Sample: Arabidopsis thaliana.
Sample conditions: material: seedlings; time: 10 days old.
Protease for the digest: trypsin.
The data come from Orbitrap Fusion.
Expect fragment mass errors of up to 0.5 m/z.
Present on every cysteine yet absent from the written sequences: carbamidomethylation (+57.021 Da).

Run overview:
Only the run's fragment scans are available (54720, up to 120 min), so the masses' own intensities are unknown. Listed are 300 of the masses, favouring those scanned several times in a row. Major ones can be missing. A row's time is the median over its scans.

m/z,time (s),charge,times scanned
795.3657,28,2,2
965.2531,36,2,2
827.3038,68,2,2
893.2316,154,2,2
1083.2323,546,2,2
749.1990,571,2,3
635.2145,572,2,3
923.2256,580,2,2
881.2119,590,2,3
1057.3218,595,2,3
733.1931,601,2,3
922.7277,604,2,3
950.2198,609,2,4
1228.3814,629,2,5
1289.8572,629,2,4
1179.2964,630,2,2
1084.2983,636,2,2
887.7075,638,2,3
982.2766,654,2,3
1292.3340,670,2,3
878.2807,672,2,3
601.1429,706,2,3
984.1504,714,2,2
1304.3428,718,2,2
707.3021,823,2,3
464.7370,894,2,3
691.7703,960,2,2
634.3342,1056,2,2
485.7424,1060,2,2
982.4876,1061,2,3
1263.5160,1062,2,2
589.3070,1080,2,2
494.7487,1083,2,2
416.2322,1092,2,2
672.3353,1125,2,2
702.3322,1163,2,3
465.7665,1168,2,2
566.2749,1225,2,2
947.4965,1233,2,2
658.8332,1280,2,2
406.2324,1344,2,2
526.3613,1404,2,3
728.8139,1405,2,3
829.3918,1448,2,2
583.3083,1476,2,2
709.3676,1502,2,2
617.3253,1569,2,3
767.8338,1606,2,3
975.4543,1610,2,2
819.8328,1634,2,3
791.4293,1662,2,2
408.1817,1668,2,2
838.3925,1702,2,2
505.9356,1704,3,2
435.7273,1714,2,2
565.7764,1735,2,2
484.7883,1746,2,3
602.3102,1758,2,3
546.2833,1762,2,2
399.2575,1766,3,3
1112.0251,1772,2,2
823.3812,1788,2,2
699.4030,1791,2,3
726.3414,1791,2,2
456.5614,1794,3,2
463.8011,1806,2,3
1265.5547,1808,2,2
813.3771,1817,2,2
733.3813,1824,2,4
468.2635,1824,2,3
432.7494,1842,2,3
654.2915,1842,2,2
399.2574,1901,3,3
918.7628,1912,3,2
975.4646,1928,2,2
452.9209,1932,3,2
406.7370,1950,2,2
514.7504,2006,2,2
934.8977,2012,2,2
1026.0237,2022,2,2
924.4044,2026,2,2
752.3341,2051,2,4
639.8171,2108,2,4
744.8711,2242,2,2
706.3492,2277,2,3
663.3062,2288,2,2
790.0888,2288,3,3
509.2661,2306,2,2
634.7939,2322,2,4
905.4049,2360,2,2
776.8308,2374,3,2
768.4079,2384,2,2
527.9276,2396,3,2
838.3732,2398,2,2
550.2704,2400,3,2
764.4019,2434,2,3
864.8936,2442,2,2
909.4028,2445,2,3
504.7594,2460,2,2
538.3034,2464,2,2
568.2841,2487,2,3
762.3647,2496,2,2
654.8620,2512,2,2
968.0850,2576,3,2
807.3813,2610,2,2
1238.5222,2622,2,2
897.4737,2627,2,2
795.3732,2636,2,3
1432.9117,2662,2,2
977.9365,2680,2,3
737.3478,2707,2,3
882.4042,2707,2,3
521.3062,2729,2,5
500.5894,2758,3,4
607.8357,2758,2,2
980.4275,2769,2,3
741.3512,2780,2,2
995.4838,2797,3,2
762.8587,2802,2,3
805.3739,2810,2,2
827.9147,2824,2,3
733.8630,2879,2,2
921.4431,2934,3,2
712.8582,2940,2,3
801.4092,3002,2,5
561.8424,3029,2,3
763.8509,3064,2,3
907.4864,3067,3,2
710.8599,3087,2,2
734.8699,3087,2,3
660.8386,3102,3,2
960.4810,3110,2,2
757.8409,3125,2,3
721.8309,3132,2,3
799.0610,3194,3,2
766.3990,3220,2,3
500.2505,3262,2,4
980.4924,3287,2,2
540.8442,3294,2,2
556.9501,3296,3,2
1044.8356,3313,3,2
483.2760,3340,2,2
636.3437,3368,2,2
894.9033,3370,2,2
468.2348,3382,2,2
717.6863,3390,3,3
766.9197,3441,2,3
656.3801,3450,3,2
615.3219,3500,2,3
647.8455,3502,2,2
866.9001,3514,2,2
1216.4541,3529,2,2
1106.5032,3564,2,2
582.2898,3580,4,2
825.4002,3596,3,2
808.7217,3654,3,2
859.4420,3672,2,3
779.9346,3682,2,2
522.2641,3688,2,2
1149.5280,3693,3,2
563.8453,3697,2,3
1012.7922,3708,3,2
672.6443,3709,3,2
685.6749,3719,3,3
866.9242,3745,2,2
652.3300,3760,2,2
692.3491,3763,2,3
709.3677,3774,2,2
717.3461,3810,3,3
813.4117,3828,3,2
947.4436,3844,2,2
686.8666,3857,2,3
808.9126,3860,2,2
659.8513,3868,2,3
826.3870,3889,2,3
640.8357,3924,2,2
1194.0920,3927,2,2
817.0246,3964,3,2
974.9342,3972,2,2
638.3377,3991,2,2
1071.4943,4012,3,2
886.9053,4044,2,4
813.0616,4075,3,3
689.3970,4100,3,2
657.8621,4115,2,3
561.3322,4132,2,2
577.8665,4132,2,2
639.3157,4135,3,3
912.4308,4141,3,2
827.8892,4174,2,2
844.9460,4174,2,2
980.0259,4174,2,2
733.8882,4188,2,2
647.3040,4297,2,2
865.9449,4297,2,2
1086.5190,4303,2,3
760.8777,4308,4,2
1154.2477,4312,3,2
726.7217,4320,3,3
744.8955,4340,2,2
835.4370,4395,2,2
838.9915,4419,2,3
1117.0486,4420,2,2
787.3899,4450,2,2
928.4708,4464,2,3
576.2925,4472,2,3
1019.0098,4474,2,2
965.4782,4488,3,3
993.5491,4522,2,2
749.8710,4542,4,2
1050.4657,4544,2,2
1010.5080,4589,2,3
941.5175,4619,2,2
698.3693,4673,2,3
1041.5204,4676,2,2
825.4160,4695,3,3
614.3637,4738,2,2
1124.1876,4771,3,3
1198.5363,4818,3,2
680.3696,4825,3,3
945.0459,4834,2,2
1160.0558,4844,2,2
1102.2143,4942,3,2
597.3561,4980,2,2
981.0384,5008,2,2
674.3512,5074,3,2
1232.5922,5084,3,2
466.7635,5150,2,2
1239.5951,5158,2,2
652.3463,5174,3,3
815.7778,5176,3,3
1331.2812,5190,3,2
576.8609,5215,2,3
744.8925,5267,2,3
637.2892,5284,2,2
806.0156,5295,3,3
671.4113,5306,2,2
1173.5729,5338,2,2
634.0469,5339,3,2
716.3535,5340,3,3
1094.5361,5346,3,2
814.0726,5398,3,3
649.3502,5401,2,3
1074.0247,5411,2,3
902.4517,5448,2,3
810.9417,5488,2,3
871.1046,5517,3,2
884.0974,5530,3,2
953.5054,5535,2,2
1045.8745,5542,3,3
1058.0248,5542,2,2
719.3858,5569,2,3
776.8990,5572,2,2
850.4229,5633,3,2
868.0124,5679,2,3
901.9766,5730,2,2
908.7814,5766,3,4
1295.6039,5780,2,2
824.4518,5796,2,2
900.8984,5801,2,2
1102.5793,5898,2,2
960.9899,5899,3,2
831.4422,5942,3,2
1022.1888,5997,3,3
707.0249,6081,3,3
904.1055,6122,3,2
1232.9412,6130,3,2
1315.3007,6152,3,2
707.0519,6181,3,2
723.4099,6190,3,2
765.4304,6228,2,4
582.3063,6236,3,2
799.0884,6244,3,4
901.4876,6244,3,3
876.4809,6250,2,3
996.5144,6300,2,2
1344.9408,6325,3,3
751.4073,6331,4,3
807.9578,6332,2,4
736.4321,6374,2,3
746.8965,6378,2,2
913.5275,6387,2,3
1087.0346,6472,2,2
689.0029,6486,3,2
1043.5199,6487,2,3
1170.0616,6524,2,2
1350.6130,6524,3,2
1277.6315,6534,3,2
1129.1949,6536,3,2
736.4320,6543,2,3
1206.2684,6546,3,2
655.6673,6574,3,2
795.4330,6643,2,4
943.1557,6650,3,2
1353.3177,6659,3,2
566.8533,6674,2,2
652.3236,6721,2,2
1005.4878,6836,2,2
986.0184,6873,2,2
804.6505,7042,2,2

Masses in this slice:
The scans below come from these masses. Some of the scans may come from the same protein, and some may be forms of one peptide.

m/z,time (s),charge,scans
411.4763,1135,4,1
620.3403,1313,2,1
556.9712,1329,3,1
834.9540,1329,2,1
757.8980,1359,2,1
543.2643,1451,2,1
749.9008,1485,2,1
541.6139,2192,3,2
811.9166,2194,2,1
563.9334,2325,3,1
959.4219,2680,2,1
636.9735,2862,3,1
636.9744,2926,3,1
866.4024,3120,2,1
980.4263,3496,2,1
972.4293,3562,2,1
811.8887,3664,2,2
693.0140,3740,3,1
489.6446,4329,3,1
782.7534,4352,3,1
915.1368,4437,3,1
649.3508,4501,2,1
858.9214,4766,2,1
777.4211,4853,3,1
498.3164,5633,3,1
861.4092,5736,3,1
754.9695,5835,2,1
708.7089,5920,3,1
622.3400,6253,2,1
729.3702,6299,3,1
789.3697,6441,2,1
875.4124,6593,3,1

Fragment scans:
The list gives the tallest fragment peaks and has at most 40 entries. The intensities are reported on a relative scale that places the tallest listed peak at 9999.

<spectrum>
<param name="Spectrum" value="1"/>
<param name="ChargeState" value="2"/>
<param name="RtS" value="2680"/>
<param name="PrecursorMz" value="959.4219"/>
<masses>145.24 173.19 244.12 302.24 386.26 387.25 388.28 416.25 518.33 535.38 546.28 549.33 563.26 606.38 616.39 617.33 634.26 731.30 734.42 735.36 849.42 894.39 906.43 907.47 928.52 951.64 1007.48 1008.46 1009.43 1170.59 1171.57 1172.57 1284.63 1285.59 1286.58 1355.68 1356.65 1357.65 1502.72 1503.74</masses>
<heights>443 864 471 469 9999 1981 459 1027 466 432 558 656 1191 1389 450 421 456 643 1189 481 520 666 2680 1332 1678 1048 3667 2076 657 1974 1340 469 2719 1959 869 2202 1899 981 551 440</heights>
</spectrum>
Ranking: {"TAENFANYTGDQGYPGGR": "secure"}
Marked peaks:
| m/z | ion |
|---|---|
| 386.26 | y4+ |
| 1007.48 | y10+ |
| 1284.63 | y12+ |
| 906.43 | y9+ |
| 1355.68 | y13+ |
| 1008.46 | y10+ isotope |
| 387.25 | y4+ isotope |
| 1170.59 | y11+ |
| 1285.59 | y12+ isotope |
| 1356.65 | y13+ isotope |
| 606.38 | y6+ |
| 1171.57 | y11+ isotope |
| 907.47 | y9+ isotope |
| 563.26 | b5+ |
| 734.42 | y7+ |
| 416.25 | b4+ |
| 173.19 | b2+ |
| 894.39 | b8-NH3+ |
| 549.33 | y5+ |
| 731.30 | b7-NH3+ |
| 546.28 | b5-NH3+ |
| 1502.72 | y14+ |
| 849.42 | y8+ |
| 735.36 | y7+ isotope |
| 302.24 | b3+ |
| 634.26 | b6+ |
| 616.39 | b6-H2O+ |
| 145.24 | a2+ |
| 1503.74 | y14+ isotope |
| 535.38 | a5+ |

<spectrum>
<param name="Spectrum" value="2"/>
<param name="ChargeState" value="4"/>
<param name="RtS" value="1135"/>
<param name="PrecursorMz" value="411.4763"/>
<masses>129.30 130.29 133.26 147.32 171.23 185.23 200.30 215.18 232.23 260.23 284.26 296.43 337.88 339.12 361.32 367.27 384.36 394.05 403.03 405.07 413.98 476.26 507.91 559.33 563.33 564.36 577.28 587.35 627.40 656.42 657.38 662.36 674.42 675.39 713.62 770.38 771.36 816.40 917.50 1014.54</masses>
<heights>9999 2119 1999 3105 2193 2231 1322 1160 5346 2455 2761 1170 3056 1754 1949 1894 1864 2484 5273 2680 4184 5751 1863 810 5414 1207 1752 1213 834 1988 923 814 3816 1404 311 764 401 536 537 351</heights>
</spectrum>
Ranking: {"KAP[Oxidation]AVKPTCPTDTLK": "uncertain", "KAPAVKP[Oxidation]TCPTDTLK": "outside chance"}
Same sequence; the site is what is uncertain.
Marked peaks (best match):
| m/z | ion |
|---|---|
| 129.30 | y1-H2O+ |
| 476.26 | y4+ |
| 674.42 | y6+ |
| 147.32 | y1+ |
| 337.88 | y6++ |
| 260.23 | y2+ |
| 656.42 | y6-H2O+ |
| 361.32 | y3+ |
| 367.27 | b4-NH3+ |
| 384.36 | b4+ |
| 507.91 | y9-H2O++ |
| 577.28 | y5+ |
| 675.39 | y6+ isotope |
| 200.30 | b2+ |
| 657.38 | y6-H2O+ isotope |
| 559.33 | y5-H2O+ |
| 917.50 | y8-H2O+ |
| 816.40 | y7-H2O+ |
| 1014.54 | y9-H2O+ |
| 713.62 | y13-H2O++ |

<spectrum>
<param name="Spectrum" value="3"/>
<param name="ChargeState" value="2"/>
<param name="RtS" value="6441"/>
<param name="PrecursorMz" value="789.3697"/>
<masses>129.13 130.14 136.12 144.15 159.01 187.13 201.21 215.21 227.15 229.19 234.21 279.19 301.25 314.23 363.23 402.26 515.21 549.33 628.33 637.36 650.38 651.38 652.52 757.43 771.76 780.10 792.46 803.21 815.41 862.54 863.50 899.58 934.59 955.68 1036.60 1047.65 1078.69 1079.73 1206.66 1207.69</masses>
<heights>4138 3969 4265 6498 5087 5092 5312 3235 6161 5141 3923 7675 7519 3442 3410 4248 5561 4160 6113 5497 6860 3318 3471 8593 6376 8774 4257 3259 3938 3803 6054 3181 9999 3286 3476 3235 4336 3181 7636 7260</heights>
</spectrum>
Ranking: none found

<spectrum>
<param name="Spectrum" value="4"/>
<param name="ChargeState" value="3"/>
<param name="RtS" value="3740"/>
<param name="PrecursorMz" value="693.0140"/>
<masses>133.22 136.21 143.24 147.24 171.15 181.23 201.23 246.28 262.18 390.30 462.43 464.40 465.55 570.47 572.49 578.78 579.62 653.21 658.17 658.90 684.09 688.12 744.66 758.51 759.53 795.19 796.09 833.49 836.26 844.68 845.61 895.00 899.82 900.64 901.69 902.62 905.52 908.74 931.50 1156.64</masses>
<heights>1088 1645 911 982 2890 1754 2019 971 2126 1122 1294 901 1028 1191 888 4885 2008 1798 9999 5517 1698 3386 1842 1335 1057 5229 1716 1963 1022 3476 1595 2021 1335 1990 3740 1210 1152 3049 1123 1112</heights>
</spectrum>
Ranking: {"NM[Oxidation]QVTIAFNHFGEGLVQR": "secure"}
Marked peaks:
| m/z | ion |
|---|---|
| 795.19 | y14++ |
| 578.78 | y10++ |
| 844.68 | y15++ |
| 688.12 | y12++ |
| 908.74 | y16++ |
| 262.18 | b2+ |
| 744.66 | y13++ or b13-H2O++ |
| 758.51 | y7+ |
| 905.52 | y8+ |
| 390.30 | b3+ |
| 1156.64 | y10+ |
| 572.49 | y5+ |

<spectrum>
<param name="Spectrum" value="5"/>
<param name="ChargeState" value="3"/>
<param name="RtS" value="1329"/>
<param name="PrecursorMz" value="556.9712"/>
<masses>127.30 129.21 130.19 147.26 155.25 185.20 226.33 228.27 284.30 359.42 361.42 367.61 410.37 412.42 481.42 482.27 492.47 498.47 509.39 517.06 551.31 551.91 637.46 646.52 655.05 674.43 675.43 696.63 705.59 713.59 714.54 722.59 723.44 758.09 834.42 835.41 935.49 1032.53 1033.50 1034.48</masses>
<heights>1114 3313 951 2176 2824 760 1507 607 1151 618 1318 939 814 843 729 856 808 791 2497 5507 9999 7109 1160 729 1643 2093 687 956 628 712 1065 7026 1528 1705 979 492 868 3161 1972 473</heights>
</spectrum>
Ranking: {"[Acetyl]-KAPAVKPTCPTDTLK": "favoured"}
Marked peaks:
| m/z | ion |
|---|---|
| 551.31 | precursor-H2O+++ |
| 517.06 | y9++ |
| 129.21 | y1-H2O+ |
| 1032.53 | y9+ |
| 509.39 | b5+ |
| 147.26 | y1+ |
| 674.43 | y6+ |
| 1033.50 | y9+ isotope |
| 655.05 | b12++ |
| 361.42 | y3+ |
| 637.46 | b6+ |
| 714.54 | y13++ |
| 834.42 | y7+ |
| 696.63 | b13-H2O++ |
| 367.61 | b7++ |
| 935.49 | y8+ |
| 410.37 | b4+ |
| 498.47 | b9++ |
| 481.42 | a5+ |
| 675.43 | y6+ isotope |

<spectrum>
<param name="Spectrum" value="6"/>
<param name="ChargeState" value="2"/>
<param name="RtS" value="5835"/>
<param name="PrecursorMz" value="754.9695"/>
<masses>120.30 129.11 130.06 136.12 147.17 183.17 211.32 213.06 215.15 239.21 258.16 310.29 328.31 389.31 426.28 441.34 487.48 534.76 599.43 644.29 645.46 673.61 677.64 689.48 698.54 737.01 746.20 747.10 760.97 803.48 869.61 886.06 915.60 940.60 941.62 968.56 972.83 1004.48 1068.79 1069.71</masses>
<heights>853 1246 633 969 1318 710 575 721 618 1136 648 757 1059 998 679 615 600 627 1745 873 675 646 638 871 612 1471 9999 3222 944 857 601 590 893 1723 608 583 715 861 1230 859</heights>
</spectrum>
Ranking: {"[Acetyl]-ITAIKDIIPILEK": "uncertain"}
Marked peaks:
| m/z | ion |
|---|---|
| 746.20 | precursor-H2O++ |
| 599.43 | y5+ |
| 940.60 | y8+ |
| 147.17 | y1+ |
| 129.11 | y1-H2O+ |
| 1068.79 | y9+ |
| 239.21 | b2-H2O+ |
| 328.31 | b3+ |
| 389.31 | y3+ |
| 1069.71 | y9+ isotope |
| 310.29 | b3-H2O+ |
| 258.16 | y2-H2O+ |
| 677.64 | y12++ |
| 441.34 | b4+ |
| 941.62 | y8+ isotope |

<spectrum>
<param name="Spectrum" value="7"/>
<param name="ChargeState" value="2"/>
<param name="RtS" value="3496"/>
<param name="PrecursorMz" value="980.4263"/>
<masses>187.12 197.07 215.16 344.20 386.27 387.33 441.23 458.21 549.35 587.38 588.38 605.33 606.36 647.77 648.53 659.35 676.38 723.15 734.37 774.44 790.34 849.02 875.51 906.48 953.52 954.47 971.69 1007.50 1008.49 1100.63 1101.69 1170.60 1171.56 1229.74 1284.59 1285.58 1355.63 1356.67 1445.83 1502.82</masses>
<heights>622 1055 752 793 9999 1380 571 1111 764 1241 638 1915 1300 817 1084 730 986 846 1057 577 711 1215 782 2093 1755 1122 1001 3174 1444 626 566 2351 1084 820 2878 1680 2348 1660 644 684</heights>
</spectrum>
Against scan 1, the neutral mass is about 42.01 Da heavier. The peaks in common include scan 1's y6+, y7+, y9+, y10+, y11+, y12+, y13+ and y14+. Moved by the same mass: that scan's b3+ to 344.20, b4+ to 458.21, b5+ to 605.33, b6+ to 676.38.
Ranking: {"[Acetyl]-TAENFANYTGDQGYPGGR": "favoured"}
Marked peaks:
| m/z | ion |
|---|---|
| 386.27 | y4+ |
| 1007.50 | y10+ |
| 1284.59 | y12+ |
| 1170.60 | y11+ |
| 1355.63 | y13+ |
| 906.48 | y9+ |
| 605.33 | b5+ |
| 953.52 | b8+ |
| 1285.58 | y12+ isotope |
| 1356.67 | y13+ isotope |
| 1008.49 | y10+ isotope |
| 387.33 | y4+ isotope |
| 606.36 | y6+ |
| 587.38 | b5-H2O+ |
| 954.47 | b8+ isotope |
| 458.21 | b4+ |
| 1171.56 | y11+ isotope |
| 734.37 | y7+ |
| 197.07 | b2-H2O+ |
| 971.69 | precursor-H2O++ |
| 676.38 | b6+ |
| 344.20 | b3+ |
| 549.35 | y5+ |
| 659.35 | b6-NH3+ |
| 790.34 | b7+ |
| 1502.82 | y14+ |
| 187.12 | a2+ |
| 441.23 | b4-NH3+ |

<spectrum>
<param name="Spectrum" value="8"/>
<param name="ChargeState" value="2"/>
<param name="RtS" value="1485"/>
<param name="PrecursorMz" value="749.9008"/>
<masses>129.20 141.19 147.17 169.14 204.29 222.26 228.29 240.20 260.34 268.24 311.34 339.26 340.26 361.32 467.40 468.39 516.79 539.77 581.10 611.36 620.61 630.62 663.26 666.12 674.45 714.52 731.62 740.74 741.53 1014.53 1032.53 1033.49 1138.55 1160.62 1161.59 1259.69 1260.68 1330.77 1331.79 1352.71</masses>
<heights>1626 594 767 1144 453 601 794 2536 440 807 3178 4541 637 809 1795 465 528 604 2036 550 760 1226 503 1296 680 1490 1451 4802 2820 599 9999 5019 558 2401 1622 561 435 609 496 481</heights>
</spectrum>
Ranking: {"APAVKPTCPTDTLK": "secure"}
Marked peaks:
| m/z | ion |
|---|---|
| 1032.53 | y9+ |
| 1033.49 | y9+ isotope |
| 740.74 | precursor-H2O++ |
| 339.26 | b4+ |
| 311.34 | a4+ |
| 240.20 | b3+ |
| 1160.62 | y10+ |
| 581.10 | y10++ |
| 467.40 | b5+ |
| 129.20 | y1-H2O+ |
| 1161.59 | y10+ isotope |
| 714.52 | y13++ |
| 666.12 | y12++ |
| 630.62 | y11++ |
| 169.14 | b2+ |
| 361.32 | y3+ |
| 147.17 | y1+ |
| 620.61 | b12++ |
| 674.45 | y6+ |
| 1330.77 | y12+ |
| 222.26 | b3-H2O+ |
| 1014.53 | y9-H2O+ |
| 141.19 | a2+ |
| 1259.69 | y11+ |
| 1138.55 | b11+ |
| 516.79 | y9++ |
| 1331.79 | y12+ isotope |
| 1352.71 | b13+ |
| 260.34 | y2+ |
| 1260.68 | y11+ isotope |

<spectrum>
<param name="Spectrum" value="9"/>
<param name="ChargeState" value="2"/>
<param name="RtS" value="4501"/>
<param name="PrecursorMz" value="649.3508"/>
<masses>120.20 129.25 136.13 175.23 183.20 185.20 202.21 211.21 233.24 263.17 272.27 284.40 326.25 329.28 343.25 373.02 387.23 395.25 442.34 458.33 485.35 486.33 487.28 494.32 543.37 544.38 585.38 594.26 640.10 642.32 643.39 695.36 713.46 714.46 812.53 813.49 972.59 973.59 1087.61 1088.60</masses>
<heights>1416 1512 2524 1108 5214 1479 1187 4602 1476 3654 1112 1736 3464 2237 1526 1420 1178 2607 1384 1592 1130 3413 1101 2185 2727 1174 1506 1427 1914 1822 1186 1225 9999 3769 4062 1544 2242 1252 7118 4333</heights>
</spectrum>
Ranking: {"[Delta:H(2)C(2)]-LADCVGLTLGPR": "favoured"}
Marked peaks:
| m/z | ion |
|---|---|
| 713.46 | y7+ |
| 1087.61 | y10+ |
| 183.20 | a2+ |
| 211.21 | b2+ |
| 1088.60 | y10+ isotope |
| 812.53 | y8+ |
| 714.46 | y7+ isotope |
| 326.25 | b3+ |
| 486.33 | b4+ |
| 543.37 | y5+ |
| 972.59 | y9+ |
| 329.28 | y3+ |
| 642.32 | b6+ |
| 458.33 | a4+ |
| 813.49 | y8+ isotope |
| 585.38 | b5+ |
| 442.34 | y4+ |
| 973.59 | y9+ isotope |
| 272.27 | y2+ |
| 175.23 | y1+ |
| 487.28 | b4+ isotope |

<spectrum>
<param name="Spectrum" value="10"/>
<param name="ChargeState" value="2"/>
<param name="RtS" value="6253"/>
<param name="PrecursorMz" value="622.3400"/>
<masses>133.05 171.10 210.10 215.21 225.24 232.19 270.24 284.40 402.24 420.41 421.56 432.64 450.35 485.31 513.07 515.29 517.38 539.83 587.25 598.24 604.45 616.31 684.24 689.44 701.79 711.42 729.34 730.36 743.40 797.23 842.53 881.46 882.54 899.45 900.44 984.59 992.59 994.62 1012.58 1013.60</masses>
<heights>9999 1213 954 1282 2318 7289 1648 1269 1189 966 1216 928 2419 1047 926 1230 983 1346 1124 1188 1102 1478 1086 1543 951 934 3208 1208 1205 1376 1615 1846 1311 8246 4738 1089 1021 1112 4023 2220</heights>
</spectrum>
Ranking: {"LGVCADLLGLVN": "secure"}
Marked peaks:
| m/z | ion |
|---|---|
| 133.05 | y1+ |
| 899.45 | b9+ |
| 232.19 | y2+ |
| 900.44 | b9+ isotope |
| 1012.58 | b10+ |
| 729.34 | b7+ |
| 1013.60 | b10+ isotope |
| 881.46 | b9-H2O+ |
| 270.24 | b3+ |
| 842.53 | b8+ |
| 616.31 | b6+ |
| 882.54 | b9-H2O+ isotope |
| 515.29 | y5+ |
| 171.10 | b2+ |
| 730.36 | b7+ isotope |
| 743.40 | y7+ |
| 402.24 | y4+ |
| 598.24 | b6-H2O+ |
| 994.62 | b10-H2O+ |
| 984.59 | a10+ |
| 711.42 | b7-H2O+ |

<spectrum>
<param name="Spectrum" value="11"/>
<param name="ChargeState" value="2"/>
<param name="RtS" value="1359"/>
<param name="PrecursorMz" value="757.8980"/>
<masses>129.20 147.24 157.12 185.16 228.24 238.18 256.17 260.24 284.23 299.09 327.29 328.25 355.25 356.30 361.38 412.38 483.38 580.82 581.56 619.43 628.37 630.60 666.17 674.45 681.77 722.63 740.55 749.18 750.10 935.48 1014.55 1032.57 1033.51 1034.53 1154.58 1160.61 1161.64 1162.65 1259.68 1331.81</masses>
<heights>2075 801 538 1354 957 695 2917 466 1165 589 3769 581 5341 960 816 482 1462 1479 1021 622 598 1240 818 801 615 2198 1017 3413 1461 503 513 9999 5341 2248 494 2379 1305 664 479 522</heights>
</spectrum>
Relative to scan 8, this peptide measures about 15.99 Da heavier. Shared peaks include scan 8's y3+, y6+, y9+, y10+, y10++, y11+, y11++ and y12++. Shifted by that mass: that scan's b2+ to 185.16, b3+ to 256.17, b4+ to 355.25, b5+ to 483.38, b11+ to 1154.58.
Ranking: {"AP[Oxidation]AVKPTCPTDTLK": "probable"}
Marked peaks:
| m/z | ion |
|---|---|
| 1032.57 | y9+ |
| 355.25 | b4+ |
| 1033.51 | y9+ isotope |
| 327.29 | a4+ |
| 749.18 | precursor-H2O++ |
| 256.17 | b3+ |
| 1160.61 | y10+ |
| 722.63 | y13++ |
| 129.20 | y1-H2O+ |
| 580.82 | y10++ |
| 483.38 | b5+ |
| 185.16 | b2+ |
| 1161.64 | y10+ isotope |
| 630.60 | y11++ |
| 356.30 | b4+ isotope |
| 228.24 | a3+ |
| 666.17 | y12++ |
| 361.38 | y3+ |
| 147.24 | y1+ |
| 674.45 | y6+ |
| 238.18 | b3-H2O+ |
| 619.43 | b12-H2O++ |
| 628.37 | b12++ |
| 157.12 | a2+ |
| 1014.55 | y9-H2O+ |
| 935.48 | y8+ |
| 1154.58 | b11+ |
| 412.38 | b8-H2O++ |
| 1259.68 | y11+ |
| 260.24 | y2+ |

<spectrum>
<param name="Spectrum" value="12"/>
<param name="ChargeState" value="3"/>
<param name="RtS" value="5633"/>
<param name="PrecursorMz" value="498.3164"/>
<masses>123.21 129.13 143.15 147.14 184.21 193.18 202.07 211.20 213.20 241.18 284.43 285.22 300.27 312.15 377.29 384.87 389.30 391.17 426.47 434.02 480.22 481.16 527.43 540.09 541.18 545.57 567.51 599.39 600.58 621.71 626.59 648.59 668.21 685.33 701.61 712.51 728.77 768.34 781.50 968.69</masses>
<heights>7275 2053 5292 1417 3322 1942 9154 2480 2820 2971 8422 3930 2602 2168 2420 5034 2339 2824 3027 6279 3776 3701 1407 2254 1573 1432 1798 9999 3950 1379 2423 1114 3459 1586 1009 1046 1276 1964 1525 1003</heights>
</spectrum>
Ranking: {"[Delta:H(2)C(2)]-ITAIKDIIPILEK": "probable"}
Marked peaks:
| m/z | ion |
|---|---|
| 599.39 | y5+ |
| 600.58 | y5+ isotope |
| 241.18 | b2+ |
| 391.17 | b7++ |
| 213.20 | a2+ |
| 300.27 | y5++ |
| 389.30 | y3+ |
| 312.15 | b3+ |
| 129.13 | y1-H2O+ |
| 781.50 | b7+ |
| 147.14 | y1+ |
| 712.51 | y6+ |

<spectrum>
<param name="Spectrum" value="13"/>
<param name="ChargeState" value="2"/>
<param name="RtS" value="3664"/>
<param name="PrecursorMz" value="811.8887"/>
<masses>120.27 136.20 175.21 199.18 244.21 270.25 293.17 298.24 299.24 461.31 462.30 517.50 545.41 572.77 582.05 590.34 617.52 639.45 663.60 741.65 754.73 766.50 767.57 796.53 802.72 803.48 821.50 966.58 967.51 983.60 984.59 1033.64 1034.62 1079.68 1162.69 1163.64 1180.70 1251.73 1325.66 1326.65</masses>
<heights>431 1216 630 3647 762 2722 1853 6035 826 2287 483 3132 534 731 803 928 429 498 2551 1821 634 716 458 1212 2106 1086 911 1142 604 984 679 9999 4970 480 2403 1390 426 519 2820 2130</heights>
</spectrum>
Ranking: {"[Delta:H(2)C(2)]-DGVYEPDFEKLER": "probable"}
Marked peaks:
| m/z | ion |
|---|---|
| 1033.64 | y8+ |
| 298.24 | b3+ |
| 1034.62 | y8+ isotope |
| 199.18 | b2+ |
| 517.50 | y8++ |
| 1325.66 | y10+ |
| 270.25 | a3+ |
| 663.60 | y10++ |
| 1162.69 | y9+ |
| 461.31 | b4+ |
| 1326.65 | y10+ isotope |
| 741.65 | y12++ |
| 1163.64 | y9+ isotope |
| 136.20 | immonium Y |
| 590.34 | b5+ |
| 821.50 | y6+ |
| 582.05 | y9++ |
| 175.21 | y1+ |
| 545.41 | y4+ |
| 462.30 | b4+ isotope |
| 120.27 | immonium F |

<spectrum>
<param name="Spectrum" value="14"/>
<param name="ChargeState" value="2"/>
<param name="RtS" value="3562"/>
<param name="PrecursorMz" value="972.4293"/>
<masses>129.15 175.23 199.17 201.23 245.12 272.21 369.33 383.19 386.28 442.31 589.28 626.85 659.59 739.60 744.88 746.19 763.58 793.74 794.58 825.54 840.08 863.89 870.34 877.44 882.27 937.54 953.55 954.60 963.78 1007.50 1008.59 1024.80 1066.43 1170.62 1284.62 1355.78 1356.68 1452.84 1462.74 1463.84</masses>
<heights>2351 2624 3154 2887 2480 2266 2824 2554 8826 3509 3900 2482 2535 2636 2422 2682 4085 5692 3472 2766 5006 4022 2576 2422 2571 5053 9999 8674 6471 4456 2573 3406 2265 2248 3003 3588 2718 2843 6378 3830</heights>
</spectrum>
Ranking: {"[Delta:H(2)C(2)]-TAENFANYTGDQGYPGGR": "uncertain"}
Marked peaks:
| m/z | ion |
|---|---|
| 386.28 | y4+ |
| 963.78 | precursor-H2O++ |
| 937.54 | b8+ |
| 1007.50 | y10+ |
| 589.28 | b5+ |
| 1355.78 | y13+ |
| 442.31 | b4+ |
| 199.17 | b2+ |
| 1284.62 | y12+ |
| 369.33 | y4-NH3+ |
| 1356.68 | y13+ isotope |
| 175.23 | y1+ |
| 1008.59 | y10+ isotope |
| 272.21 | y3-NH3+ |
| 1170.62 | y11+ |

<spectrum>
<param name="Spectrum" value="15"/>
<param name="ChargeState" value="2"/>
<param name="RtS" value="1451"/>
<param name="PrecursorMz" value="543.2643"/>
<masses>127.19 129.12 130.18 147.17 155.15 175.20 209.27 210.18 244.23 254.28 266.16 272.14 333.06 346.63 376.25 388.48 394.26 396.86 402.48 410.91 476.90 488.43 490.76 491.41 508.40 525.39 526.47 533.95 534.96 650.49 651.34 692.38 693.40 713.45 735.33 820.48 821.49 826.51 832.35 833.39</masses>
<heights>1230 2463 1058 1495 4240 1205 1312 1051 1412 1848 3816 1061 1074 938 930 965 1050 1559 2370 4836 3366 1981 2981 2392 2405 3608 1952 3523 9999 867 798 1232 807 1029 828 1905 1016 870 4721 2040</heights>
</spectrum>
Ranking: {"[Delta:H(2)C(2)]-KVPHGFQCS": "probable"}
Marked peaks:
| m/z | ion |
|---|---|
| 410.91 | b7++ |
| 832.35 | y7+ |
| 155.15 | b1+ |
| 266.16 | y2+ |
| 533.95 | precursor-H2O++ |
| 490.76 | b8++ |
| 833.39 | y7+ isotope |
| 488.43 | b4+ |
| 820.48 | b7+ |
| 254.28 | b2+ |
| 692.38 | b6+ |
| 127.19 | a1+ |
| 394.26 | y3+ |
| 821.49 | b7+ isotope |
| 735.33 | y6+ |

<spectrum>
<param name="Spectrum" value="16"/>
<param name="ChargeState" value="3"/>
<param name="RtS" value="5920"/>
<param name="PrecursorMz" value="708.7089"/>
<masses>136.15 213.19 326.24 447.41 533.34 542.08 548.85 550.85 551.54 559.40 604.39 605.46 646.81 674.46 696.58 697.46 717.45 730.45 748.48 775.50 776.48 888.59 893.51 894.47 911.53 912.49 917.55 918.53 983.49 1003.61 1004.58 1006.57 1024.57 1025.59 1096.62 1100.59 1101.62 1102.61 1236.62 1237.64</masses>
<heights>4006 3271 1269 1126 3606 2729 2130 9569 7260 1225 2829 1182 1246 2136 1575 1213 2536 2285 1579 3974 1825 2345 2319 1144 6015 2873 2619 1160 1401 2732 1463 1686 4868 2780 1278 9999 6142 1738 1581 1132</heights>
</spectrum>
Ranking: {"[Acetyl]-KFETLSYLPDLTDVELAK": "favoured"}
Marked peaks:
| m/z | ion |
|---|---|
| 1100.59 | y10+ |
| 550.85 | y10++ |
| 1101.62 | y10+ isotope |
| 911.53 | b7+ |
| 1024.57 | b8+ |
| 136.15 | immonium Y |
| 775.50 | y7+ |
| 912.49 | b7+ isotope |
| 1025.59 | b8+ isotope |
| 1003.61 | y9+ |
| 542.08 | y10-H2O++ |
| 888.59 | y8+ |
| 893.51 | b7-H2O+ |
| 730.45 | b6-H2O+ |
| 674.46 | y6+ |
| 776.48 | y7+ isotope |
| 1006.57 | b8-H2O+ |
| 1236.62 | b10+ |
| 748.48 | b6+ |
| 1004.58 | y9+ isotope |
| 559.40 | y5+ |
| 1237.64 | b10+ isotope |
| 447.41 | b3+ or b7-H2O++ |

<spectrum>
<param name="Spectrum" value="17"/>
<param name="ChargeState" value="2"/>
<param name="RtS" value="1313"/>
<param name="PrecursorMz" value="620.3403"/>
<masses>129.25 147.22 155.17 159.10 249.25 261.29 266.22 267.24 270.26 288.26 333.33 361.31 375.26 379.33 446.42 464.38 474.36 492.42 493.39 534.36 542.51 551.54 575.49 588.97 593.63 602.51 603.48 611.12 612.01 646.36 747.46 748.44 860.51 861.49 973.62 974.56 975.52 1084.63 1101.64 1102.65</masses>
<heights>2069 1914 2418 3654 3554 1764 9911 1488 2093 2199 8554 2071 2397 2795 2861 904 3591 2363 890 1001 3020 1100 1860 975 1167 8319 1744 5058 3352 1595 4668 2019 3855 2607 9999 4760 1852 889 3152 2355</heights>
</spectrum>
Ranking: {"HQLITATVNGGK at M+1": "uncertain", "HQLITATVN[Deamidated]GGK": "outside chance"}
Marked peaks (best match):
| m/z | ion |
|---|---|
| 973.62 | y10+ |
| 266.22 | b2+ |
| 611.12 | precursor-H2O++ |
| 974.56 | y10+ isotope |
| 747.46 | y8+ |
| 860.51 | y9+ |
| 474.36 | y5+ |
| 249.25 | b2-NH3+ |
| 1101.64 | y11+ |
| 379.33 | b3+ |
| 861.49 | y9+ isotope |
| 375.26 | y4+ |
| 492.42 | b4+ |
| 1102.65 | y11+ isotope |
| 288.26 | y6++ |
| 361.31 | b3-H2O+ |
| 129.25 | y1-H2O+ |
| 147.22 | y1+ |
| 575.49 | y6+ or b5-H2O+ |
| 261.29 | y3+ |
| 646.36 | y7+ |
| 551.54 | y11++ |
| 464.38 | a4+ |
| 493.39 | b4+ isotope |
| 1084.63 | y11-NH3+ |

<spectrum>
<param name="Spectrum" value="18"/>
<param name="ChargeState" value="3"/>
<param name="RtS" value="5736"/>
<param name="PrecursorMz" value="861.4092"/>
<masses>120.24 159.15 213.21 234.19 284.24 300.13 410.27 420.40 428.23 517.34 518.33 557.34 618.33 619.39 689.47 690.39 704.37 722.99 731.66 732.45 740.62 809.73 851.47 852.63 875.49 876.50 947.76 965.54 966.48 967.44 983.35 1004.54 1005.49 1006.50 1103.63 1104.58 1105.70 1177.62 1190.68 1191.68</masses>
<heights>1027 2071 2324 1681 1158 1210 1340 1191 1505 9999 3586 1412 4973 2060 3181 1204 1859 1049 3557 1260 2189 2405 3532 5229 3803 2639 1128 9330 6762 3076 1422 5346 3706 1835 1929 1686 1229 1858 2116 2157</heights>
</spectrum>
Ranking: {"RWVDFFNPDSQSVEWATPWSK": "secure"}
Marked peaks:
| m/z | ion |
|---|---|
| 517.34 | y4+ |
| 965.54 | b7+ |
| 966.48 | b7+ isotope |
| 1004.54 | y8+ |
| 618.33 | y5+ |
| 875.49 | y7+ |
| 1005.49 | y8+ isotope |
| 518.33 | y4+ isotope |
| 731.66 | b12-H2O++ |
| 851.47 | b6+ |
| 689.47 | y6+ |
| 876.50 | y7+ isotope |
| 809.73 | y14++ |
| 740.62 | b12++ |
| 1190.68 | y10+ |
| 159.15 | immonium W |
| 619.39 | y5+ isotope |
| 1103.63 | y9+ |
| 704.37 | b5+ |
| 1177.62 | b9+ |
| 1104.58 | y9+ isotope |
| 234.19 | y2+ |
| 983.35 | b16++ |
| 557.34 | b4+ |
| 690.39 | y6+ isotope |
| 420.40 | y3+ |
| 947.76 | b15++ |
| 120.24 | immonium F |

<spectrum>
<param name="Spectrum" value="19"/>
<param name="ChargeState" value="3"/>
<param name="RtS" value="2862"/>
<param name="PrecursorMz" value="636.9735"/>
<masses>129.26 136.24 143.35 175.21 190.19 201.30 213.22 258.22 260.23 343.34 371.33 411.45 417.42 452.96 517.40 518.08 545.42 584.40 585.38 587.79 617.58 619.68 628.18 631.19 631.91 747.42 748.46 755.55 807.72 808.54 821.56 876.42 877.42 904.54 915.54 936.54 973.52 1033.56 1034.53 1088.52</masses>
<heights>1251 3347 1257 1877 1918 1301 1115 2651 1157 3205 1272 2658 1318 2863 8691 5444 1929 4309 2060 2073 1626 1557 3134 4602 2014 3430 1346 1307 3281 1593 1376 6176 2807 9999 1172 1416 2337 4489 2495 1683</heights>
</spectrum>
Ranking: {"[Acetyl]-NRDGVYEPDFEKLER": "uncertain"}
Marked peaks:
| m/z | ion |
|---|---|
| 517.40 | y8++ |
| 876.42 | b7+ |
| 631.19 | precursor-H2O+++ |
| 1033.56 | y8+ |
| 584.40 | b5+ |
| 747.42 | b6+ |
| 136.24 | immonium Y |
| 877.42 | b7+ isotope |
| 411.45 | y6++ |
| 1034.53 | y8+ isotope |
| 973.52 | b8+ |
| 585.38 | b5+ isotope |
| 545.42 | y4+ |
| 175.21 | y1+ |
| 1088.52 | b9+ |
| 936.54 | y7+ |
| 821.56 | y6+ |
| 748.46 | b6+ isotope |
| 417.42 | y3+ |

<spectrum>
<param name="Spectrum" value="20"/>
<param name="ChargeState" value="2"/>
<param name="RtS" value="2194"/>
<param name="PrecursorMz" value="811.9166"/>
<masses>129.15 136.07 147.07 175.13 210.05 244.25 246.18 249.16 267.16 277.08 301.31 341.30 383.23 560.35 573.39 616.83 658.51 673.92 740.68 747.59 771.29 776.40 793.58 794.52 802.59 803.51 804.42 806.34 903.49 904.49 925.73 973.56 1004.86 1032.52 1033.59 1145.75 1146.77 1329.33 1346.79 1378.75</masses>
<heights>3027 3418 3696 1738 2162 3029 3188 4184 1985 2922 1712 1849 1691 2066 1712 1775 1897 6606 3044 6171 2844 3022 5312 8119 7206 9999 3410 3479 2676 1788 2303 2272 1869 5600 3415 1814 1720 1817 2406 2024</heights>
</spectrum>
Ranking: {"YLNSLEVEDAKDVK": "secure"}
Marked peaks:
| m/z | ion |
|---|---|
| 802.59 | precursor-H2O++ |
| 673.92 | y12++ |
| 1032.52 | y9+ |
| 249.16 | a2+ |
| 147.07 | y1+ |
| 1033.59 | y9+ isotope |
| 804.42 | y7+ |
| 246.18 | y2+ |
| 129.15 | y1-H2O+ |
| 277.08 | b2+ |
| 903.49 | y8+ |
| 1346.79 | y12+ |
| 560.35 | y5+ |
| 1145.75 | y10+ |
| 904.49 | y8+ isotope |
| 616.83 | y11++ |
| 573.39 | b5-H2O+ or y10++ |

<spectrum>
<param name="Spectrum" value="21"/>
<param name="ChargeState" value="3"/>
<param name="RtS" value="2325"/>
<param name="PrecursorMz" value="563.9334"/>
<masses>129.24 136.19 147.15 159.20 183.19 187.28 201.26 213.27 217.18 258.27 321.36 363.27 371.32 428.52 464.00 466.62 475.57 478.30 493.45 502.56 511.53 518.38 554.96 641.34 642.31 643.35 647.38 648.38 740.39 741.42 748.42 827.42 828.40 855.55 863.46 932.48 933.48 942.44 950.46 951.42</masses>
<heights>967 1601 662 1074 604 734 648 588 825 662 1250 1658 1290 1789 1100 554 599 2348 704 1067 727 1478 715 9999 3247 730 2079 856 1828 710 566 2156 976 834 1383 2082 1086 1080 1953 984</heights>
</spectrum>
Ranking: {"KELFETDSVYDSEK": "secure"}
Marked peaks:
| m/z | ion |
|---|---|
| 641.34 | y5+ |
| 642.31 | y5+ isotope |
| 478.30 | y4+ |
| 827.42 | y7+ |
| 932.48 | b8-H2O+ |
| 647.38 | b5+ |
| 950.46 | b8+ |
| 740.39 | y6+ |
| 363.27 | y3+ |
| 136.19 | immonium Y |
| 518.38 | b4+ |
| 863.46 | b7+ |
| 371.32 | b3+ |
| 321.36 | y5++ |
| 933.48 | b8-H2O+ isotope |
| 942.44 | y8+ |
| 951.42 | b8+ isotope |
| 828.40 | y7+ isotope |
| 129.24 | y1-H2O+ |
| 648.38 | b5+ isotope |
| 741.42 | y6+ isotope |
| 147.15 | y1+ |
| 748.42 | b6+ |

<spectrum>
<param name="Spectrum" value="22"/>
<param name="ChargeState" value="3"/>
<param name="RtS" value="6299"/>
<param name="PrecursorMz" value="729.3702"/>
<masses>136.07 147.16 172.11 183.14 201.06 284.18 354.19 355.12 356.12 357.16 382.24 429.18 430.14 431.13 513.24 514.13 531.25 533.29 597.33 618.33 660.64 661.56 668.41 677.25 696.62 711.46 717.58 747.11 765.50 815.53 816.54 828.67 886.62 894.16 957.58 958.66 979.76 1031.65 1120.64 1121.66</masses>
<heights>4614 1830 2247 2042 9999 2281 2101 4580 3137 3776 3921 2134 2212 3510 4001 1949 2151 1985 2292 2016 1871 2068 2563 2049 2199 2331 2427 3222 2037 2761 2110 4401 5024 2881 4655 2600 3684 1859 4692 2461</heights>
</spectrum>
Ranking: {"EVGNMYTASLYAAFASLIHK": "secure"}
Marked peaks:
| m/z | ion |
|---|---|
| 201.06 | a2+ |
| 886.62 | y8+ |
| 1120.64 | y10+ |
| 957.58 | y9+ |
| 136.07 | immonium Y |
| 828.67 | y15++ |
| 513.24 | b5-H2O+ |
| 382.24 | b4-H2O+ |
| 979.76 | y18++ |
| 747.11 | y14++ |
| 894.16 | y16++ |
| 815.53 | y7+ |
| 958.66 | y9+ isotope |
| 668.41 | y6+ |
| 1121.66 | y10+ isotope |
| 597.33 | y5+ |
| 284.18 | y2+ |
| 696.62 | y13++ |
| 531.25 | b5+ |
| 677.25 | b6-NH3+ or b13-H2O++ |
| 147.16 | y1+ |

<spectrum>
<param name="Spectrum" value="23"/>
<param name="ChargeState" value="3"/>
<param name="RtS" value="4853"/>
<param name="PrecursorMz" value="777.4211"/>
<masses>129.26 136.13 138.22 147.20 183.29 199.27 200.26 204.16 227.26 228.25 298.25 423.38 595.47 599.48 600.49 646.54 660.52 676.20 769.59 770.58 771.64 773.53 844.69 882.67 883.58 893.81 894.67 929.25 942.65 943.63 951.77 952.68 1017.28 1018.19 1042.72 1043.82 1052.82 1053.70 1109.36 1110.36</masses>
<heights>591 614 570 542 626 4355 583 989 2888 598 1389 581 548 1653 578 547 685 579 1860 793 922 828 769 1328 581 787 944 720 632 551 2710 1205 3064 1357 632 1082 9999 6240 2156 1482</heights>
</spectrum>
Ranking: {"ILAMDVNRENYELGLPIIEK": "secure"}
Marked peaks:
| m/z | ion |
|---|---|
| 1052.82 | y18++ |
| 199.27 | a2+ |
| 1017.28 | y17++ |
| 227.26 | b2+ |
| 951.77 | y16++ |
| 1109.36 | y19++ |
| 769.59 | y7+ |
| 599.48 | y5+ |
| 298.25 | b3+ |
| 882.67 | y8+ |
| 1043.82 | y18-H2O++ |
| 771.64 | precursor-H2O+++ |
| 770.58 | y7+ isotope |
| 844.69 | y14++ |
| 660.52 | b11++ |
| 942.65 | y16-H2O++ |
| 1042.72 | b9+ |
| 136.13 | immonium Y |
| 129.26 | y1-H2O+ |
| 883.58 | y8+ isotope |
| 600.49 | y5+ isotope |
| 147.20 | y1+ |

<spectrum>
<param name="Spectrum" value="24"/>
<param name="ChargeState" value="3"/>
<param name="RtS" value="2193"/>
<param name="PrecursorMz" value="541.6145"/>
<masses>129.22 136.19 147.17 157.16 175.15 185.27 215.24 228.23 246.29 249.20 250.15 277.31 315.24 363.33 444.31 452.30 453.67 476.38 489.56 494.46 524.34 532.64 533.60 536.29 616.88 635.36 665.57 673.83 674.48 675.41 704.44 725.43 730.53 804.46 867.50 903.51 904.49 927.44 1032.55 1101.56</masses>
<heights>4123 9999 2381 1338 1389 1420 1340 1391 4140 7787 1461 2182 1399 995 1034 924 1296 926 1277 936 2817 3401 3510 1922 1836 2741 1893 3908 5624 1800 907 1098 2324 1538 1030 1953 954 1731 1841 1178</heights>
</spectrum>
Same neutral mass as scan 20, at another charge and at about the same time. The peaks in common include that scan's b2+, y1+, y2+, y7+, y8+, y9+, y11++ and y12++.
Ranking: {"YLNSLEVEDAKDVK": "secure"}
Marked peaks:
| m/z | ion |
|---|---|
| 136.19 | immonium Y |
| 249.20 | a2+ |
| 246.29 | y2+ |
| 129.22 | y1-H2O+ |
| 673.83 | y12++ |
| 532.64 | b9++ |
| 147.17 | y1+ |
| 277.31 | b2+ |
| 903.51 | y8+ |
| 1032.55 | y9+ |
| 616.88 | y11++ |
| 675.41 | y6+ |
| 804.46 | y7+ |
| 228.23 | y2-H2O+ |
| 363.33 | a3+ |
| 904.49 | y8+ isotope |
| 452.30 | y8++ |

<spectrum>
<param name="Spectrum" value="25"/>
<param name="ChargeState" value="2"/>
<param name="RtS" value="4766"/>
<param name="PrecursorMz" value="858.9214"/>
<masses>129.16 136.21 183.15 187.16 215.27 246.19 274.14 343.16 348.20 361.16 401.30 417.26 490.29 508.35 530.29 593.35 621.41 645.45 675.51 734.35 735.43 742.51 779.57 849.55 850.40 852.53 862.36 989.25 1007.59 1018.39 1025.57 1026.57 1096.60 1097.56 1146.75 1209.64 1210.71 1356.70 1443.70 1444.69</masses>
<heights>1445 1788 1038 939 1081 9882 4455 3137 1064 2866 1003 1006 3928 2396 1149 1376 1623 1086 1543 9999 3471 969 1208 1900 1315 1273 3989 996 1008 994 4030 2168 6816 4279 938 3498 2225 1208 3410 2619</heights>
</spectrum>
Ranking: {"CISFIAYKPPSFTDA": "secure"}
Marked peaks:
| m/z | ion |
|---|---|
| 734.35 | y7+ |
| 246.19 | a2+ |
| 1096.60 | y10+ |
| 274.14 | b2+ |
| 1097.56 | y10+ isotope |
| 1025.57 | y9+ |
| 862.36 | y8+ |
| 490.29 | b4-H2O+ |
| 1209.64 | y11+ |
| 735.43 | y7+ isotope |
| 1443.70 | y13+ |
| 343.16 | b3-H2O+ |
| 361.16 | b3+ |
| 1444.69 | y13+ isotope |
| 508.35 | b4+ |
| 1210.71 | y11+ isotope |
| 1026.57 | y9+ isotope |
| 136.21 | immonium Y |
| 621.41 | b5+ |
| 593.35 | a5+ |
| 1356.70 | y12+ |
| 1007.59 | y9-H2O+ |
| 187.16 | y2-H2O+ |

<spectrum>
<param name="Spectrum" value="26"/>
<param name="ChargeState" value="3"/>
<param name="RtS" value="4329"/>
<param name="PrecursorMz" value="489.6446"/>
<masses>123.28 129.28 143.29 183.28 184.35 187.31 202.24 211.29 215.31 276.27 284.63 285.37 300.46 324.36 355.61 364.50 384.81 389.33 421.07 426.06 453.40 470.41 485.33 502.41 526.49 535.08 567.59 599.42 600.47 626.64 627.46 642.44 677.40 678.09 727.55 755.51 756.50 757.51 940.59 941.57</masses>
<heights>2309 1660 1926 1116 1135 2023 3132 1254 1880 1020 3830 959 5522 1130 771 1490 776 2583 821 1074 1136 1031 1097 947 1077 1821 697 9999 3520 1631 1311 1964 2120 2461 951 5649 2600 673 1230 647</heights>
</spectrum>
Compared with scan 12, the neutral mass is about 26.02 Da lighter. The peaks in common include that scan's y3+, y5+ and y5++. Shifted by that mass: scan 12's b2+ to 215.31, b7+ to 755.51.
Ranking: {"ITAIKDIIPILEK": "secure"}
Marked peaks:
| m/z | ion |
|---|---|
| 599.42 | y5+ |
| 755.51 | b7+ |
| 300.46 | y5++ |
| 600.47 | y5+ isotope |
| 756.50 | b7+ isotope |
| 389.33 | y3+ |
| 677.40 | y12++ |
| 642.44 | b6+ |
| 215.31 | b2+ |
| 535.08 | y9++ |
| 940.59 | y8+ |
| 485.33 | y4-NH3+ |
| 426.06 | b8-H2O++ |
| 276.27 | y2+ |
| 502.41 | y4+ |
| 941.57 | y8+ isotope |

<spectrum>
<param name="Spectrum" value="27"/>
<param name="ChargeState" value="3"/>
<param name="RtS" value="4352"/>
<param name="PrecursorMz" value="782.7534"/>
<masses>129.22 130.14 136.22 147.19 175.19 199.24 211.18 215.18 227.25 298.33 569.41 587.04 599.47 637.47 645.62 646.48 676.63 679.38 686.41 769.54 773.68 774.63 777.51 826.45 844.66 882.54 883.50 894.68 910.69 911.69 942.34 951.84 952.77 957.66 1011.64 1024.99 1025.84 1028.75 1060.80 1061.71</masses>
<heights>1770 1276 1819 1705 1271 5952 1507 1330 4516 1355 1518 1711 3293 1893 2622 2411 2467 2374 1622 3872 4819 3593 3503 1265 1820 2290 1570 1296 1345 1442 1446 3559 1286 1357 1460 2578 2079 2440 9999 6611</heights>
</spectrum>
Relative to scan 23, the neutral mass is about 16.00 Da heavier. The peaks in common include scan 23's b2+, b3+, y1+, y5+, y7+, y8+, y14++ and y16++. Moved by the same mass, divided by the ion's charge: that scan's y17++ to 1024.99, y18++ to 1060.80.
Ranking: {"ILAM[Oxidation]DVNRENYELGLPIIEK": "secure"}
Marked peaks:
| m/z | ion |
|---|---|
| 1060.80 | y18++ |
| 199.24 | a2+ |
| 227.25 | b2+ |
| 769.54 | y7+ |
| 951.84 | y16++ |
| 599.47 | y5+ |
| 1024.99 | y17++ |
| 882.54 | y8+ |
| 844.66 | y14++ |
| 136.22 | immonium Y |
| 129.22 | y1-H2O+ |
| 587.04 | b10++ |
| 147.19 | y1+ |
| 883.50 | y8+ isotope |
| 1011.64 | y9+ |
| 298.33 | b3+ |

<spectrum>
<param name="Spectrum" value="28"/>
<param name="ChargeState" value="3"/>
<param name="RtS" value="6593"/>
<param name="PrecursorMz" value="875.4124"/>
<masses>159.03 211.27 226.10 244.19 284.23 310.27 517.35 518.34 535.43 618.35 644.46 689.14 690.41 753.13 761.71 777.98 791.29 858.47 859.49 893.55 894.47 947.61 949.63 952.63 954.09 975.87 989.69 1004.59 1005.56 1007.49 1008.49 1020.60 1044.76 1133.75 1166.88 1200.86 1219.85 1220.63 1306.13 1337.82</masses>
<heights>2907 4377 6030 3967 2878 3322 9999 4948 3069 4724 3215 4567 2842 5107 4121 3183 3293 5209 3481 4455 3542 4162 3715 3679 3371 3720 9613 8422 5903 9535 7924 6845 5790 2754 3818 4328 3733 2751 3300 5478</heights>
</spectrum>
Ranking: {"[Acetyl]-RWVDFFNPDSQSVEWATPWSK": "outside chance"}
Marked peaks:
| m/z | ion |
|---|---|
| 517.35 | y4+ |
| 1007.49 | b7+ |
| 1004.59 | y8+ |
| 1005.56 | y8+ isotope |
| 618.35 | y5+ |
| 893.55 | b6+ |
| 761.71 | b12++ |
| 159.03 | immonium W |

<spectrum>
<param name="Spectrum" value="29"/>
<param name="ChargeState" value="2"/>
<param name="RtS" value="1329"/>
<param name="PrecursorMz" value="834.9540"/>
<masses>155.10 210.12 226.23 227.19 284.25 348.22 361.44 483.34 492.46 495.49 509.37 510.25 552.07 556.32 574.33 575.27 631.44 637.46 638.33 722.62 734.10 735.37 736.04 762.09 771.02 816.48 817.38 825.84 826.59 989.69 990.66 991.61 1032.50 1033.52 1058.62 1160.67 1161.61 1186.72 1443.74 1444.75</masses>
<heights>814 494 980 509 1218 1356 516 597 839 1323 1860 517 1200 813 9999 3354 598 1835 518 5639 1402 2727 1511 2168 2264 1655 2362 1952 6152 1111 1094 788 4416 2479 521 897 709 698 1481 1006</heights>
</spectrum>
Ranking: no confident match

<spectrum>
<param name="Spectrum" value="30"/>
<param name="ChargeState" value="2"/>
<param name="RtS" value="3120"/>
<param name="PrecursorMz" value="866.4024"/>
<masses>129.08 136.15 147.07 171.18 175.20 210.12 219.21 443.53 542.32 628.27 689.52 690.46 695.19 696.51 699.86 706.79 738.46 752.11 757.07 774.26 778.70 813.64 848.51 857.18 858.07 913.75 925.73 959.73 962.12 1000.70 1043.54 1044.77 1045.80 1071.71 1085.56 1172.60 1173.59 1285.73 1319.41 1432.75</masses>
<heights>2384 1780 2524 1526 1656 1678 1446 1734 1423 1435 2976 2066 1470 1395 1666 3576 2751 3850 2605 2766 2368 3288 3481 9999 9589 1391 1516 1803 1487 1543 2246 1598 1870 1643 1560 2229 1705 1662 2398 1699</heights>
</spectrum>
Ranking: {"[Acetyl]-KELFETDSVYDSEK": "probable"}
Marked peaks:
| m/z | ion |
|---|---|
| 857.18 | precursor-H2O++ |
| 689.52 | b5+ |
| 147.07 | y1+ |
| 1319.41 | y11+ |
| 129.08 | y1-H2O+ |
| 1043.54 | y9+ |
| 1172.60 | y10+ |
| 136.15 | immonium Y |
| 1173.59 | y10+ isotope |
| 1432.75 | y12+ |
| 171.18 | b1+ |
| 542.32 | b4-H2O+ |

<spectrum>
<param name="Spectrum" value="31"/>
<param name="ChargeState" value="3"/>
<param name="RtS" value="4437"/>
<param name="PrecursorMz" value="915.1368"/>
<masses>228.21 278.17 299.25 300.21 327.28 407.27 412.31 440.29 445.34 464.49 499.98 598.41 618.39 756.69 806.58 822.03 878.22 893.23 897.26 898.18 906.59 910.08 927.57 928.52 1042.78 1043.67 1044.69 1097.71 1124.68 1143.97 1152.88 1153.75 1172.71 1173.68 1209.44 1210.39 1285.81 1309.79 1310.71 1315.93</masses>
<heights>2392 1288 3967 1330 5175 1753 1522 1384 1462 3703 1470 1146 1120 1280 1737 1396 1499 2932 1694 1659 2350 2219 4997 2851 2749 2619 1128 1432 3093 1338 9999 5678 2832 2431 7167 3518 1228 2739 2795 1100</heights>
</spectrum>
Ranking: {"IGGVIGYDNTLWNGSVVAPPDAPM[Oxidation]RK": "probable"}
Marked peaks:
| m/z | ion |
|---|---|
| 1152.88 | y21++ |
| 1209.44 | y22++ |
| 327.28 | b4+ |
| 927.57 | y8+ |
| 299.25 | a4+ |
| 464.49 | y8++ |
| 928.52 | y8+ isotope |
| 1042.78 | y19++ |
| 228.21 | b3+ |
| 806.58 | y22+++ |
| 412.31 | a5+ |
| 499.98 | y9++ |
| 445.34 | b9++ |
| 1097.71 | y10+ |
| 440.29 | b5+ |
| 618.39 | y5+ |
| 1315.93 | y25++ |

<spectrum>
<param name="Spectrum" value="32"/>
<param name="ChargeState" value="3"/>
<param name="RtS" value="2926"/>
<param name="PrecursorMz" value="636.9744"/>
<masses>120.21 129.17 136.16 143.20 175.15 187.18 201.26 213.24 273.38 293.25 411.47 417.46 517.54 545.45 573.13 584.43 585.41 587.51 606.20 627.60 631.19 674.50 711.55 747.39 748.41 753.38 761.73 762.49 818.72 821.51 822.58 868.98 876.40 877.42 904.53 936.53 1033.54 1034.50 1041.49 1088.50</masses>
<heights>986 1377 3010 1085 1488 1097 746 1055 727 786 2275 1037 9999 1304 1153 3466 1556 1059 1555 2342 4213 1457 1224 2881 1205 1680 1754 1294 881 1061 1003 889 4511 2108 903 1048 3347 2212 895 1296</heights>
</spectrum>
Ranking: {"[Acetyl]-NRDGVYEPDFEKLER": "outside chance"}
Marked peaks:
| m/z | ion |
|---|---|
| 517.54 | y8++ |
| 876.40 | b7+ |
| 631.19 | precursor-H2O+++ |
| 584.43 | b5+ |
| 1033.54 | y8+ |
| 136.16 | immonium Y |
| 747.39 | b6+ |
| 411.47 | y6++ |
| 1034.50 | y8+ isotope |
| 877.42 | b7+ isotope |
| 585.41 | b5+ isotope |
| 175.15 | y1+ |
| 674.50 | y5+ |
| 129.17 | a1+ |
| 545.45 | y4+ |
| 1088.50 | b9+ |
| 748.41 | b6+ isotope |
| 821.51 | y6+ |
| 936.53 | y7+ |
| 120.21 | immonium F |
| 273.38 | y4++ |

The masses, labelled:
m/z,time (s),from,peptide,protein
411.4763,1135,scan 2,KAP[Oxidation]AVKPTCPTDTLK (uncertain),"At2g45180 (Q42044), if the peptide is right"
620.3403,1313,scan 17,HQLITATVNGGK at M+1 (uncertain),"PSBP1 (or a close relative), if the peptide is right"
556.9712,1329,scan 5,[Acetyl]-KAPAVKPTCPTDTLK (uncertain),"At2g45180 (Q42044), if the peptide is right"
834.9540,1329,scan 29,unassigned,-
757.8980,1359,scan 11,AP[Oxidation]AVKPTCPTDTLK,At2g45180 (Q42044)
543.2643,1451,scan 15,[Delta:H(2)C(2)]-KVPHGFQCS,At2g45180 (Q42044)
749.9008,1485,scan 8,APAVKPTCPTDTLK,At2g45180 (Q42044)
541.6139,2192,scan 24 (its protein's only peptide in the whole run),YLNSLEVEDAKDVK,NRP1 (rests on one peptide)
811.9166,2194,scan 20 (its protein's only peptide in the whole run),YLNSLEVEDAKDVK,NRP1 (rests on one peptide)
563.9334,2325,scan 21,KELFETDSVYDSEK,CPN60A1
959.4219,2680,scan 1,TAENFANYTGDQGYPGGR,"Chlorophyll a-b binding protein, chloroplastic (A0A654EA44)"
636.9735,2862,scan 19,[Acetyl]-NRDGVYEPDFEKLER (only a guess),"Chlorophyll a-b binding protein, chloroplastic (A0A654EA44), if the peptide is right"
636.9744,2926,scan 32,[Acetyl]-NRDGVYEPDFEKLER (only a guess),"Chlorophyll a-b binding protein, chloroplastic (A0A654EA44), if the peptide is right"
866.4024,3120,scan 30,[Acetyl]-KELFETDSVYDSEK,CPN60A1
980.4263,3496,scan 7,[Acetyl]-TAENFANYTGDQGYPGGR (uncertain),"Chlorophyll a-b binding protein, chloroplastic (A0A654EA44), if the peptide is right"
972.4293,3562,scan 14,[Delta:H(2)C(2)]-TAENFANYTGDQGYPGGR (only a guess),"Chlorophyll a-b binding protein, chloroplastic (A0A654EA44), if the peptide is right"
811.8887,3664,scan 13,[Delta:H(2)C(2)]-DGVYEPDFEKLER,"Chlorophyll a-b binding protein, chloroplastic (A0A654EA44)"
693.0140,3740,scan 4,NM[Oxidation]QVTIAFNHFGEGLVQR,At4g24780 (or a close relative)
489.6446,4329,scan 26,ITAIKDIIPILEK,CPN60A1
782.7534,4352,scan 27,ILAM[Oxidation]DVNRENYELGLPIIEK,CCOAOMT1
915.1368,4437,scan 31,IGGVIGYDNTLWNGSVVAPPDAPM[Oxidation]RK,CCOAOMT1
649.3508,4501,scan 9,[Delta:H(2)C(2)]-LADCVGLTLGPR (uncertain),"CPN60A1, if the peptide is right"
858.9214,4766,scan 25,CISFIAYKPPSFTDA,RBCS-1B
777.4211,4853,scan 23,ILAMDVNRENYELGLPIIEK,CCOAOMT1
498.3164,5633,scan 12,[Delta:H(2)C(2)]-ITAIKDIIPILEK,CPN60A1
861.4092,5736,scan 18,RWVDFFNPDSQSVEWATPWSK,"Chlorophyll a-b binding protein, chloroplastic (A0A654EA44)"
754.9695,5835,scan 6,[Acetyl]-ITAIKDIIPILEK (only a guess),"CPN60A1, if the peptide is right"
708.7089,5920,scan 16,[Acetyl]-KFETLSYLPDLTDVELAK (uncertain),"RBCS-1B, if the peptide is right"
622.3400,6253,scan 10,LGVCADLLGLVN,At2g45180 (Q42044)
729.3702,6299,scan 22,EVGNMYTASLYAAFASLIHK,HMGS
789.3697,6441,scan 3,unassigned,-
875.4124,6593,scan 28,[Acetyl]-RWVDFFNPDSQSVEWATPWSK (only a guess),"Chlorophyll a-b binding protein, chloroplastic (A0A654EA44), if the peptide is right"

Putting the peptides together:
- Scans 1, 13 and 18: 3 peptides of Chlorophyll a-b binding protein, chloroplastic (AN1_LOCUS1714, A0A654EA44). These scans cover residues 160-198 and 211-223 of its 258 residues. Scans 7, 14, 19, 28 and 32 may belong here too.
- Scans 8, 10, 11 and 15: 3 peptides of At2g45180 (At2g45180, Q42044). These scans cover residues 45-70 and 126-134 of its 134 residues. Scans 2 and 5 may belong here too.
- Scans 12, 21, 26 and 30: 2 peptides of Chaperonin 60 subunit alpha 1, chloroplastic (CPN60A1, P21238). These scans cover residues 271-283 and 395-408 of its 586 residues. Scans 6 and 9 may belong here too.
- Scans 23, 27 and 31: 2 peptides of Caffeoyl-CoA O-methyltransferase 1 (CCOAOMT1, O49499). These scans cover residues 119-138 and 194-219 of its 259 residues.